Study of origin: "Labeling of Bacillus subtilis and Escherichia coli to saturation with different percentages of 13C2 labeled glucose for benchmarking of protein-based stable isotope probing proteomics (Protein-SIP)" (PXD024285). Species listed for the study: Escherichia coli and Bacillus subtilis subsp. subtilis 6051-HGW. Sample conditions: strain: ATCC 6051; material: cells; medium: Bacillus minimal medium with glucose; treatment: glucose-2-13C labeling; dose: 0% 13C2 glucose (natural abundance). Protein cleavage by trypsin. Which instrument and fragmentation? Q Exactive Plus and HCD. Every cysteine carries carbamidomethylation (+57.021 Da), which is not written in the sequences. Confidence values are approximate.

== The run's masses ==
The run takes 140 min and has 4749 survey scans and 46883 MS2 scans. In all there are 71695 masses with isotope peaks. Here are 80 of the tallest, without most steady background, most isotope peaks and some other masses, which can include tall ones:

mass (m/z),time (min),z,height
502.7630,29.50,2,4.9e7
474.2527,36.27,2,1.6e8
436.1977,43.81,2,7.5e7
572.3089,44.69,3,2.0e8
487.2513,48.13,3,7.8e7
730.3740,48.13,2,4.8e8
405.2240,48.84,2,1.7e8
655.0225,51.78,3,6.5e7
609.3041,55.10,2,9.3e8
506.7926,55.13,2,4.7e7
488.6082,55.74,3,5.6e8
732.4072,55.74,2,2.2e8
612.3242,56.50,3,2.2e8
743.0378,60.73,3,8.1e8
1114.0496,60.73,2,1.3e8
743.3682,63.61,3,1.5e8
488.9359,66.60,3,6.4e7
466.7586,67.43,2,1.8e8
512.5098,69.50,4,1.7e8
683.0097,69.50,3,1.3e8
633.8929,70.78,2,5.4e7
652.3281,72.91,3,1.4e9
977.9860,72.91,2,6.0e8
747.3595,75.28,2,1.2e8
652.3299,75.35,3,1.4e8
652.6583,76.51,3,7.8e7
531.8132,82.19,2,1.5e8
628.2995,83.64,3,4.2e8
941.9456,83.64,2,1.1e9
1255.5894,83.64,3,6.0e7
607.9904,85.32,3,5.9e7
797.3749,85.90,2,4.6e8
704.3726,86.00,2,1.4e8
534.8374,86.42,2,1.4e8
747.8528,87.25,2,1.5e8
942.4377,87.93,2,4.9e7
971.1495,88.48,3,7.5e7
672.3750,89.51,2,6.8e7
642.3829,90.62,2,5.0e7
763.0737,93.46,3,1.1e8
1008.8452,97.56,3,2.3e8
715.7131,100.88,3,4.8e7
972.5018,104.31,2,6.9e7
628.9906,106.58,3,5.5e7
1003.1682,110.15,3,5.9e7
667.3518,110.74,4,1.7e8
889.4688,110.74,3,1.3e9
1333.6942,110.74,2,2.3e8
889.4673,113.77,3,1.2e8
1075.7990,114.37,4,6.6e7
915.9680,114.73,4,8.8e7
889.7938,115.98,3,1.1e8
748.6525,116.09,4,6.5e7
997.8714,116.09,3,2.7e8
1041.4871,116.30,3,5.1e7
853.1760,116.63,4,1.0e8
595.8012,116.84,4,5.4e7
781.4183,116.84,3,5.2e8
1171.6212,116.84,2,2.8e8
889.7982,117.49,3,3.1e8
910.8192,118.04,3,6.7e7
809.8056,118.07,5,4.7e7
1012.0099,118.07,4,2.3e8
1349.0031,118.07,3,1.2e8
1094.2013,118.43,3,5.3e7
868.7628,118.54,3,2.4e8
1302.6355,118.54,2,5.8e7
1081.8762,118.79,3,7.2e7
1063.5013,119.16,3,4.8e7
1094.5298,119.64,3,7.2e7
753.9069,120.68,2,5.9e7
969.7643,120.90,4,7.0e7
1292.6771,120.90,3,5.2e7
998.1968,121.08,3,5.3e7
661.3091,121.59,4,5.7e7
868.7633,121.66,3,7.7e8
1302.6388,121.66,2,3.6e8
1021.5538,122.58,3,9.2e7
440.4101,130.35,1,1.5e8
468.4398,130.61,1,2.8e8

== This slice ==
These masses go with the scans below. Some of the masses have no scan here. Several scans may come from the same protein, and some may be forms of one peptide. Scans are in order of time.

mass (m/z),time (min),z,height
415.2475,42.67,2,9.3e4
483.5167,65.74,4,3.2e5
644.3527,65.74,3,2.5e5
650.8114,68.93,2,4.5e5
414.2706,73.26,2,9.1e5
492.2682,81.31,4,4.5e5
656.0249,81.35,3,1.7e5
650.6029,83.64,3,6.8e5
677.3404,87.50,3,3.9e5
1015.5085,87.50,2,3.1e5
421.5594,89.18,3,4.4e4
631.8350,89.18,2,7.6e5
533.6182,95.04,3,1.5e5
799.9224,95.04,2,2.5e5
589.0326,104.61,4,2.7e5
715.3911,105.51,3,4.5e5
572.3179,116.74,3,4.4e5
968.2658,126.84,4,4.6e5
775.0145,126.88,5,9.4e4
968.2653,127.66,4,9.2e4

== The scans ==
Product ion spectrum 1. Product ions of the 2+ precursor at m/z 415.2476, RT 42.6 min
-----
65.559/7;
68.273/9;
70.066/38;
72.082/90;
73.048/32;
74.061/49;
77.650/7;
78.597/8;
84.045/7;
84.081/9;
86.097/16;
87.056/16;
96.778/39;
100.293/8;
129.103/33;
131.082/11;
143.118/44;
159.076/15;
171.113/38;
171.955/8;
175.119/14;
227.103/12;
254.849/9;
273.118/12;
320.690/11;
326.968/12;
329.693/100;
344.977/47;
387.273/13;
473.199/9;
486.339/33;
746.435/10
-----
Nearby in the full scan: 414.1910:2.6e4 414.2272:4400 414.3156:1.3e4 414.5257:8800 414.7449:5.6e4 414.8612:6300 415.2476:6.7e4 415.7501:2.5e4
Leading candidate: TGNAVVLR 80%
Ion assignments: y(1) +R at 175.119, y(3) +VL at 387.273, y(4) +V at 486.339, b(2) +TG at 159.076, b(3) +N at 273.118, a(1) at 74.061, a(2) at 131.082, imm V at 72.082, imm L/I at 86.097, imm N at 87.056

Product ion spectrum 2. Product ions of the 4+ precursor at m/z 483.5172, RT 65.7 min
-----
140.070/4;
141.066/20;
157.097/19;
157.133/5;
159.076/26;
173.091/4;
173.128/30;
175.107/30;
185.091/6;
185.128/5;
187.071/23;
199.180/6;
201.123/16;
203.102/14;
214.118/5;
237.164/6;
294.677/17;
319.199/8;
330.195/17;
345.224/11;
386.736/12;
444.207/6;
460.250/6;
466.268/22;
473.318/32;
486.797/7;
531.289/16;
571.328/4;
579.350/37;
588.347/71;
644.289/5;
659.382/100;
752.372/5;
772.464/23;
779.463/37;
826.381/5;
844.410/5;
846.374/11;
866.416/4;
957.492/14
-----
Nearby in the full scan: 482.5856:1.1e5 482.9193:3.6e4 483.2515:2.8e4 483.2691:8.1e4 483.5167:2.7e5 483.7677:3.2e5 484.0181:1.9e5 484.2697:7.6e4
Leading candidate: TTAEKDEALSLIAN[Deamidated]GLRK 90%
Ion assignments: y(4) at 473.318, y(4)++ at 237.164, y(5) +N[Deamidated] at 588.347, y(5)++ at 294.677, y(6) +A at 659.382, y(6)++ at 330.195, y(7) +I at 772.464, y(7)++ at 386.736, y(9)++ +SL at 486.797, b(2) +TT at 203.102, b(8) at 846.374, b(2)-H2O at 185.091, a(2) at 175.107, int. AL-CO at 157.133, int. AN[Deamidated]-CO at 159.076, int. TA at 173.091, int. LS-CO at 173.128, int. AL at 185.128, int. AN[Deamidated] at 187.071, int. LS at 201.123, int. AEKD at 444.207

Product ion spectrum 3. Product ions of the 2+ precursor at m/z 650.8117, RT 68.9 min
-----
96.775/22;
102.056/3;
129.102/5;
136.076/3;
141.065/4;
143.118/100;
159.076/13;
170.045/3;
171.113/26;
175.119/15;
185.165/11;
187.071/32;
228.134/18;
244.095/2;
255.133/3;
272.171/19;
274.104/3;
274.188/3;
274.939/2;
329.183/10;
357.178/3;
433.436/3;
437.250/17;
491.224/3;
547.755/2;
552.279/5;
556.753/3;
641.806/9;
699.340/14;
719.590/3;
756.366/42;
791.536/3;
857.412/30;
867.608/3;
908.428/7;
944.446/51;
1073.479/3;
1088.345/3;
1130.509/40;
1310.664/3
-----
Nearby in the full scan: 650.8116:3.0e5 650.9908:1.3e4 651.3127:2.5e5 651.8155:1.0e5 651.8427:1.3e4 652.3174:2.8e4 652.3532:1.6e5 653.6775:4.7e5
Leading candidate: GIGESTGFDYVR 99%
Ion assignments: y(1) +R at 175.119, y(2) +V at 274.188, y(3) +Y at 437.250, y(4) +D at 552.279, y(5) +F at 699.340, y(6) +G at 756.366, y(7) +T at 857.412, y(8) +S at 944.446, y(9) +E at 1073.479, y(10) +G at 1130.509, b(2) +GI at 171.113, b(3) +G at 228.134, b(4) +E at 357.178, y(10)-H2O++ at 556.753, a(2) at 143.118, a(4) at 329.183, precursor-H2O++ at 641.806, int. TG-H2O at 141.065, int. TG at 159.076, int. GE at 187.071, int. GES at 274.104, imm E at 102.056, imm Y at 136.076

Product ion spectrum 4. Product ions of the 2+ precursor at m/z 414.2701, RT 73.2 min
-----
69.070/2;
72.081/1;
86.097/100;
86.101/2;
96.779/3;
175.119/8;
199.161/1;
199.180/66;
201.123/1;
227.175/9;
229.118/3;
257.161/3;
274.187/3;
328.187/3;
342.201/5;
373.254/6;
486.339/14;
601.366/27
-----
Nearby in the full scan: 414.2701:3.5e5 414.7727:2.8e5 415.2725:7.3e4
Leading candidate: LIDLVVR 99%
Ion assignments: y(1) +R at 175.119, y(2) +V at 274.187, y(3) +V at 373.254, y(4) +L at 486.339, y(5) +D at 601.366, b(2) +LI at 227.175, b(3) +D at 342.201, y(2)-NH3 at 257.161, a(2) at 199.180, int. ID-CO at 201.123, int. ID at 229.118, int. DLV at 328.187, imm V at 72.081, imm L/I at 86.097

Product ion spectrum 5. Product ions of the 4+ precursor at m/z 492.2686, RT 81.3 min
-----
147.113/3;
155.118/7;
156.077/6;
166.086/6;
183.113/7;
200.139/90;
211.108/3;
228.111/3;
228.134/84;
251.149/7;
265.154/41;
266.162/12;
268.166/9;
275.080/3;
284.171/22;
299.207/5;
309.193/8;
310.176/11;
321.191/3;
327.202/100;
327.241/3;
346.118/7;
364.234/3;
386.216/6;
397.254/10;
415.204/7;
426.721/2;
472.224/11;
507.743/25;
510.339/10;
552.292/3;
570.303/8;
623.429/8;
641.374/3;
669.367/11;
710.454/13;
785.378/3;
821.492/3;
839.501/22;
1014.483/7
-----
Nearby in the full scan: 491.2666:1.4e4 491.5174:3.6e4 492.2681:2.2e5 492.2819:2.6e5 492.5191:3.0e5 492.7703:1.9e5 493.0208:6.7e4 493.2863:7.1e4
Leading candidate: TQRPSVCNAIESLLIHK 99%
Ion assignments: y(1) +K at 147.113, y(2) +H at 284.171, y(3) +I at 397.254, y(4) +L at 510.339, y(5) +L at 623.429, y(6) +S at 710.454, y(7) +E at 839.501, b(3) +TQR at 386.216, b(5) +PS at 570.303, b(6) +V at 669.367, b(7)++ +C at 415.204, b(8)++ +N at 472.224, b(9) +A at 1014.483, b(9)++ at 507.743, y(2)-H2O at 266.162, y(7)-H2O at 821.492, b(5)-H2O at 552.292, a(6) at 641.374, int. CNA at 346.118, int. LIH at 364.234

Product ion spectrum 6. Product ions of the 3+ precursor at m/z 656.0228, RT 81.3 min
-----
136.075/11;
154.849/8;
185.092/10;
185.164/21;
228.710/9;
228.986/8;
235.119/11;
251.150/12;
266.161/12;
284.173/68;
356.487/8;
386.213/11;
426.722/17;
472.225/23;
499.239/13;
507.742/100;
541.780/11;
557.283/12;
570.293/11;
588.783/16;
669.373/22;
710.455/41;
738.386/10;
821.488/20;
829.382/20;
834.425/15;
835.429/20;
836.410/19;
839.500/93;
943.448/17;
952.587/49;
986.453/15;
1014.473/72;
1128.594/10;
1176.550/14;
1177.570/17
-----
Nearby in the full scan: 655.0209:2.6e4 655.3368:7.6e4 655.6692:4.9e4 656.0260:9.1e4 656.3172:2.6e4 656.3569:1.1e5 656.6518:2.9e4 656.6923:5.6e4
Same neutral mass as scan 5, at another charge and at about the same time. Shared peaks include that scan's b(5), b(6), b(8)++, b(9), b(9)++, y(2), y(6) and y(7).
Leading candidate: TQRPSVCNAIESLLIHK 99%
Ion assignments: y(2) +HK at 284.173, y(6) at 710.455, y(7) +E at 839.500, y(8) +I at 952.587, b(3) +TQR at 386.213, b(5) +PS at 570.293, b(6) +V at 669.373, b(8) +CN at 943.448, b(8)++ at 472.225, b(9) +A at 1014.473, b(9)++ at 507.742, y(2)-H2O at 266.161, y(7)-H2O at 821.488, b(9)-NH3++ at 499.239, int. PS at 185.092, int. IH at 251.150

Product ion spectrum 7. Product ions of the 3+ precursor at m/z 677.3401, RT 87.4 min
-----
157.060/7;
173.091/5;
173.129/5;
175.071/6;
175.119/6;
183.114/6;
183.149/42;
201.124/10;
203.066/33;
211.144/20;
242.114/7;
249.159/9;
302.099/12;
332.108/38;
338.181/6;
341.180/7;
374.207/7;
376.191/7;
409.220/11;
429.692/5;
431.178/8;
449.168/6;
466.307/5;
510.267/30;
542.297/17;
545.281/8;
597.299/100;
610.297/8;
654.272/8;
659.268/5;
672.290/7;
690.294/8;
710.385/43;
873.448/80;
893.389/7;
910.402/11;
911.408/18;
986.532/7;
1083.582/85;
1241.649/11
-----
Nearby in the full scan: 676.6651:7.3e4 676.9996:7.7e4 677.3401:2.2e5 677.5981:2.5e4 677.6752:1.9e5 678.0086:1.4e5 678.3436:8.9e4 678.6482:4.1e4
Leading candidate: SDEVTGTVSAPIYLSTAYR 99%
Ion assignments: y(1) +R at 175.119, y(2) +Y at 338.181, y(3) +A at 409.220, y(4) +T at 510.267, y(5) +S at 597.299, y(6) +L at 710.385, y(7) +Y at 873.448, y(8) +I at 986.532, y(9) +P at 1083.582, y(9)++ at 542.297, y(11) +SA at 1241.649, b(2) +SD at 203.066, b(3) +E at 332.108, b(4) +V at 431.178, b(7) +TGT at 690.294, b(7)-H2O at 672.290, a(2) at 175.071, int. TA at 173.091, int. VT-CO at 173.129, int. VT-H2O at 183.114, int. PI-CO at 183.149, int. VT at 201.124, int. PI at 211.144, int. PIY at 374.207

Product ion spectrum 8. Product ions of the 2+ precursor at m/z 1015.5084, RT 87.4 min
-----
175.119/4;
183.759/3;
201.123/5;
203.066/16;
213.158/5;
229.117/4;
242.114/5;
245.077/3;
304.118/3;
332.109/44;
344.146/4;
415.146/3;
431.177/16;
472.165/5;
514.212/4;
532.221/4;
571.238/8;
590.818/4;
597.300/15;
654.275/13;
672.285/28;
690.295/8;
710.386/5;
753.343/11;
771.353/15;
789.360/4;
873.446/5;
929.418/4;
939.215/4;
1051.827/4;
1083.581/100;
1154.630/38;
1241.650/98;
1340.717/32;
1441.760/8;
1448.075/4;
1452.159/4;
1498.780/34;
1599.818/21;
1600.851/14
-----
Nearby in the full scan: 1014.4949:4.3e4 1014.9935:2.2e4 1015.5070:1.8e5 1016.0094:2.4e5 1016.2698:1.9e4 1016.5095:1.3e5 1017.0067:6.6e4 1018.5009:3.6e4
Same neutral mass as scan 7, in a different charge state and at about the same time. The peaks in common include scan 7's b(4), b(7), y(1), y(5), y(6), y(7), y(9) and y(11).
Leading candidate: SDEVTGTVSAPIYLSTAYR 99%
Ion assignments: y(1) +R at 175.119, y(5) at 597.300, y(6) +L at 710.386, y(7) +Y at 873.446, y(9) +PI at 1083.581, y(10) +A at 1154.630, y(11) +S at 1241.650, y(12) +V at 1340.717, y(13) +T at 1441.760, y(14) +G at 1498.780, y(15) +T at 1599.818, b(2) +SD at 203.066, b(3) +E at 332.109, b(4) +V at 431.177, b(5) +T at 532.221, b(7) +GT at 690.295, b(8) +V at 789.360, b(5)-H2O at 514.212, b(6)-H2O at 571.238, b(7)-H2O at 672.285, b(8)-H2O at 771.353, b(10)-H2O at 929.418, a(3) at 304.118, int. VT at 201.123, int. EV at 229.117, int. DE at 245.077, int. DEV at 344.146

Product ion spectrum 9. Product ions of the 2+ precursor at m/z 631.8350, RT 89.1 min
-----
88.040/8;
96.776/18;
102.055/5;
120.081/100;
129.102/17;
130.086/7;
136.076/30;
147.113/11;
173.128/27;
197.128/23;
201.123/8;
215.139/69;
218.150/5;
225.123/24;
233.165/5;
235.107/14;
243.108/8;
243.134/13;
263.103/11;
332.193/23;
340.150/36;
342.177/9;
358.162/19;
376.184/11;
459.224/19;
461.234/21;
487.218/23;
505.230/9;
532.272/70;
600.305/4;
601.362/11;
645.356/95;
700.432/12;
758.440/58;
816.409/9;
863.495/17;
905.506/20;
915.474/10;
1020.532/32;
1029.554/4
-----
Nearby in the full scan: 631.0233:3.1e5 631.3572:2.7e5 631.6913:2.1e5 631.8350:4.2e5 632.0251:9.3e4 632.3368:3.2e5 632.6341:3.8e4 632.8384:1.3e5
Leading candidate: ELDFLLAENAK 99%
Ion assignments: y(1) +K at 147.113, y(2) +A at 218.150, y(3) +N at 332.193, y(4) +E at 461.234, y(5) +A at 532.272, y(6) +L at 645.356, y(7) +L at 758.440, y(8) +F at 905.506, y(9) +D at 1020.532, b(2) +EL at 243.134, b(3) +D at 358.162, b(4) +F at 505.230, y(1)-H2O at 129.102, y(1)-NH3 at 130.086, y(2)-NH3 at 201.123, b(2)-H2O at 225.123, b(3)-H2O at 340.150, b(4)-H2O at 487.218, b(5)-H2O at 600.305, a(1) at 102.055, a(2) at 215.139, int. DF-CO at 235.107, int. DF at 263.103, int. LDF at 376.184, imm D at 88.040, imm F at 120.081

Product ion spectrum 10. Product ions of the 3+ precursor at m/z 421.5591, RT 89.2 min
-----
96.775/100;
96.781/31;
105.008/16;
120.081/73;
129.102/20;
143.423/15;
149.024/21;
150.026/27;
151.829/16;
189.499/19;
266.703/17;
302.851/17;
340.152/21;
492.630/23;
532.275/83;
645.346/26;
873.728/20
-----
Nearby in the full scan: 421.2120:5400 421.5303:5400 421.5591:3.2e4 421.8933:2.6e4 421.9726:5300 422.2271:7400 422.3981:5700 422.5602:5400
Leading candidate: ELDFLLAENAK 60%
Ion assignments: y(5) at 532.275, y(6) +L at 645.346, y(1)-H2O at 129.102, b(3)-H2O at 340.152, imm F at 120.081

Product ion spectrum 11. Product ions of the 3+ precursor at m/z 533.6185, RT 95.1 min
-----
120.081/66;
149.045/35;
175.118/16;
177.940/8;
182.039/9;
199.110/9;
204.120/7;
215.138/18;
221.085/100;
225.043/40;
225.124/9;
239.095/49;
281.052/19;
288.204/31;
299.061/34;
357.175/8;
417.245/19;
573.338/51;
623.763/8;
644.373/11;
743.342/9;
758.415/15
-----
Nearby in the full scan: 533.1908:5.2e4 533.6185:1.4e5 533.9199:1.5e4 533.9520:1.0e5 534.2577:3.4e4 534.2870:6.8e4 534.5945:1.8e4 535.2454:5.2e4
Leading candidate: ELLDQLENAGVEIR 90%
Ion assignments: y(1) +R at 175.118, y(2) +I at 288.204, y(3) +E at 417.245, y(5) +GV at 573.338, y(6) +A at 644.373, y(7) +N at 758.415, b(2)-H2O at 225.124, a(2) at 215.138, int. LDQ at 357.175

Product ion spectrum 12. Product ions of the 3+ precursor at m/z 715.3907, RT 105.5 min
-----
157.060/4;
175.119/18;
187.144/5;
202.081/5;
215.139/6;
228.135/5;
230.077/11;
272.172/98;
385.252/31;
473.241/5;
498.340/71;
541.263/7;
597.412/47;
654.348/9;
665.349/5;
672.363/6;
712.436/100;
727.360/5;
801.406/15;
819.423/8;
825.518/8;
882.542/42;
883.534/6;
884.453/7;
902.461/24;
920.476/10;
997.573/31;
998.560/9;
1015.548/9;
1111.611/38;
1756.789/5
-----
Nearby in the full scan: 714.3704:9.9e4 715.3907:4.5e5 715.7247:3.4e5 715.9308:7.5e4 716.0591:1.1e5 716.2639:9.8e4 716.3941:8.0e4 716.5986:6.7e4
Leading candidate: ETAKELFTLNDGLDVLIPR 99%
Ion assignments: y(1) +R at 175.119, y(2) +P at 272.172, y(3) +I at 385.252, y(4) +L at 498.340, y(5) +V at 597.412, y(6) +D at 712.436, y(7) +L at 825.518, y(8) +G at 882.542, y(9) +D at 997.573, y(10) +N at 1111.611, b(6) at 672.363, b(7) +F at 819.423, b(8) +T at 920.476, b(5)-H2O at 541.263, b(6)-H2O at 654.348, b(7)-H2O at 801.406, b(8)-H2O at 902.461, b(9)-H2O at 1015.548, int. TL-CO at 187.144, int. ND-CO at 202.081, int. TL at 215.139, int. LN at 228.135, int. ND at 230.077

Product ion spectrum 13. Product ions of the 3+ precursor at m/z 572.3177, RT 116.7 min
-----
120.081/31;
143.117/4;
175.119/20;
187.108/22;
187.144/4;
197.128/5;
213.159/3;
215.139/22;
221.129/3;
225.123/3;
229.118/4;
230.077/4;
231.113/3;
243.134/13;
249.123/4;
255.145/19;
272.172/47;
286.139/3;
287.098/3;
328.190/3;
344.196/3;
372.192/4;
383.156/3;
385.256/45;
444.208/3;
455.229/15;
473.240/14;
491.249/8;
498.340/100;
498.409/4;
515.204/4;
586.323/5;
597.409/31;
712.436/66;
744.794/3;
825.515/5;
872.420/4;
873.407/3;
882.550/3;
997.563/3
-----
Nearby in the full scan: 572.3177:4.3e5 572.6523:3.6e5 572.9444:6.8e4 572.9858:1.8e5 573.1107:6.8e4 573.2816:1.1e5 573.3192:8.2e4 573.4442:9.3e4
Compared with scan 12, the neutral mass is about 429.22 Da lighter. Shared peaks include scan 12's y(2), y(3), y(4), y(5), y(6), y(7), y(8) and y(9). Shifted by that mass: that scan's b(8) to 491.249 (b(4) here).
Leading candidate: ELFTLNDGLDVLIPR 99%
Ion assignments: y(1) +R at 175.119, y(2) +P at 272.172, y(3) +I at 385.256, y(4) +L at 498.340, y(5) +V at 597.409, y(6) +D at 712.436, y(7) +L at 825.515, y(8) +G at 882.550, y(9) +D at 997.563, b(2) +EL at 243.134, b(4) +FT at 491.249, y(2)-NH3 at 255.145, b(2)-H2O at 225.123, b(3)-H2O at 372.192, b(4)-H2O at 473.240, b(5)-H2O at 586.323, b(8)-H2O at 872.420, b(8)-NH3 at 873.407, a(2) at 215.139, int. VL at 213.159, int. FT-CO at 221.129, int. LD at 229.118, int. ND at 230.077, int. FT-H2O at 231.113, int. FT at 249.123, int. DGL at 286.139, int. NDG at 287.098, int. TLND at 444.208, imm F at 120.081

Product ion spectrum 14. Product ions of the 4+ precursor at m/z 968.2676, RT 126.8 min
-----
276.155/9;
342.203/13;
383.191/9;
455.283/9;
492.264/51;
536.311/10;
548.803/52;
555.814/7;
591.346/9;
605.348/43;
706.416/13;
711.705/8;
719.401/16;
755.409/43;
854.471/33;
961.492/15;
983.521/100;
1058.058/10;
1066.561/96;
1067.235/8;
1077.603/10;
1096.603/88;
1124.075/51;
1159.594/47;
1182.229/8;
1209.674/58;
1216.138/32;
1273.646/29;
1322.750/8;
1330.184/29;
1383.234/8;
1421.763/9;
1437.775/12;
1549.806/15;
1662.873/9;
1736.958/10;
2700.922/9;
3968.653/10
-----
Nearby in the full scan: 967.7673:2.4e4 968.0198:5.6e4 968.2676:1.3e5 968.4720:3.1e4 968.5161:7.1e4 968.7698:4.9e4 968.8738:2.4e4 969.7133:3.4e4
Leading candidate: IRDIADAVELLIDLADPIGDSLETIEKENGLFIEK at M+2 99%
Ion assignments: y(2) +EK at 276.155, y(4) +FI at 536.311, y(6) +GL at 706.416, y(9) +KEN at 1077.603, y(13) at 1549.806, y(14) +L at 1662.873, y(17)++ +GDS at 961.492, y(19)++ +PI at 1066.561, y(20)++ +D at 1124.075, y(21)++ +A at 1159.594, y(22)++ +L at 1216.138, y(23)++ +D at 1273.646, y(24)++ +I at 1330.184, b(7) at 755.409, b(8) +V at 854.471, b(9) +E at 983.521, b(9)++ at 492.264, b(10) +L at 1096.603, b(10)++ at 548.803, b(11) +L at 1209.674, b(11)++ at 605.348, b(12) +I at 1322.750, b(13) +D at 1437.775, b(13)++ at 719.401, b(16) +LAD at 1736.958, y(19)-NH3++ at 1058.058, int. VEL at 342.203, int. DPIG at 383.191, int. VELL at 455.283

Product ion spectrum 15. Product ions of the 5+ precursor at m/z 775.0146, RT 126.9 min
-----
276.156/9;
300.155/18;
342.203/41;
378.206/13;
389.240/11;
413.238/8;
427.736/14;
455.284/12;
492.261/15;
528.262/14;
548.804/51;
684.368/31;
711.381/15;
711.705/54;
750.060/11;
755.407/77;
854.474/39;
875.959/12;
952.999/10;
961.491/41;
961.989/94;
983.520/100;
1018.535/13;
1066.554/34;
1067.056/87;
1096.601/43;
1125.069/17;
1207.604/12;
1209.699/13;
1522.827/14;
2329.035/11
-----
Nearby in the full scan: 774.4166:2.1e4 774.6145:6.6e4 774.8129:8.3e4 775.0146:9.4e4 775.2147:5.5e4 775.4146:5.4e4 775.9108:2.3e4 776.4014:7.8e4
Leading candidate: IRDIADAVELLIDLADPIGDSLETIEKEN[Deamidated]GLFIEK at M+2 90%
Ion assignments: y(2) +EK at 276.156, y(3) +I at 389.240, y(12)++ at 711.381, y(15)++ +SLE at 875.959, y(17)++ +GD at 961.989, y(18)++ +I at 1018.535, y(19)++ +P at 1067.056, y(19)+++ at 711.705, b(6) at 684.368, b(7) +A at 755.407, b(7)++ at 378.206, b(8) +V at 854.474, b(8)++ at 427.736, b(9) +E at 983.520, b(9)++ at 492.261, b(10) +L at 1096.601, b(10)++ at 548.804, b(11) +L at 1209.699, int. DIA at 300.155, int. VEL at 342.203, int. AVEL at 413.238, int. VELL at 455.284

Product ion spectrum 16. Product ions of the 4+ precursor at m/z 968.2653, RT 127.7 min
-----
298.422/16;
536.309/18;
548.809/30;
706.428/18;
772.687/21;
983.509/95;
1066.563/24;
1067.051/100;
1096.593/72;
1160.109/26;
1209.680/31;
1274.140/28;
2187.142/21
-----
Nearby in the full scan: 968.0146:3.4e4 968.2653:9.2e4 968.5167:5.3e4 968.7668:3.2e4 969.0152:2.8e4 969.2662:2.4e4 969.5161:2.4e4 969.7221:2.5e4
Leading candidate: IRDIADAVELLIDLADPIGDSLETIEKEN[Deamidated]GLFIEK at M+1 60%
Ion assignments: y(4) at 536.309, y(19)++ at 1067.051, y(23)++ at 1274.140, b(9) at 983.509, b(10) +L at 1096.593, b(10)++ at 548.809, b(11) +L at 1209.680, b(22)++ at 1160.109

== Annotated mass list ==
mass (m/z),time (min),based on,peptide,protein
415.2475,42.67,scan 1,TGNAVVLR (uncertain),"proA, if the peptide is right"
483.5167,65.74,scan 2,TTAEKDEALSLIAN[Deamidated]GLRK,proA
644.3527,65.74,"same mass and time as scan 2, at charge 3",TTAEKDEALSLIAN[Deamidated]GLRK,proA
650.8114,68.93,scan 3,GIGESTGFDYVR,metI
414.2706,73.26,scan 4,LIDLVVR,proA
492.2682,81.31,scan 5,TQRPSVCNAIESLLIHK,proA
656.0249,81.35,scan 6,TQRPSVCNAIESLLIHK,proA
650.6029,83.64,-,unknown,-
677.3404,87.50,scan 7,SDEVTGTVSAPIYLSTAYR,metI
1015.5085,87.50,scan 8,SDEVTGTVSAPIYLSTAYR,metI
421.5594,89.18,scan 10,ELDFLLAENAK (uncertain),"proA, if the peptide is right"
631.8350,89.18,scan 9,ELDFLLAENAK,proA
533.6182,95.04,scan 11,ELLDQLENAGVEIR,proA
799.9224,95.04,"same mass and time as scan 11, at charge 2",ELLDQLENAGVEIR,proA
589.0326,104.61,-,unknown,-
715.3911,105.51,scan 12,ETAKELFTLNDGLDVLIPR,proA
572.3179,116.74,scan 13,ELFTLNDGLDVLIPR,proA
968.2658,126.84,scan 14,IRDIADAVELLIDLADPIGDSLETIEKENGLFIEK at M+2,proA
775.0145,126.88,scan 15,IRDIADAVELLIDLADPIGDSLETIEKEN[Deamidated]GLFIEK at M+2,proA
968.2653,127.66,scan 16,IRDIADAVELLIDLADPIGDSLETIEKEN[Deamidated]GLFIEK at M+1 (uncertain),"proA, if the peptide is right"

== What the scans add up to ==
- Scans 2, 4, 5, 6, 9, 11, 12, 13, 14 and 15: 8 peptides of Gamma-glutamyl phosphate reductase (proA, P39821). These scans cover residues 22-50, 75-109, 184-202, 207-213, 249-265 and 274-287 of its 415 residues. Scans 1, 10 and 16 may belong here too.
- Scans 3, 7 and 8: 2 peptides of Cystathionine gamma-synthase/O-acetylhomoserine (thiol)-lyase (metI, O31631). These scans cover residues 16-34 and 37-48 of its 373 residues.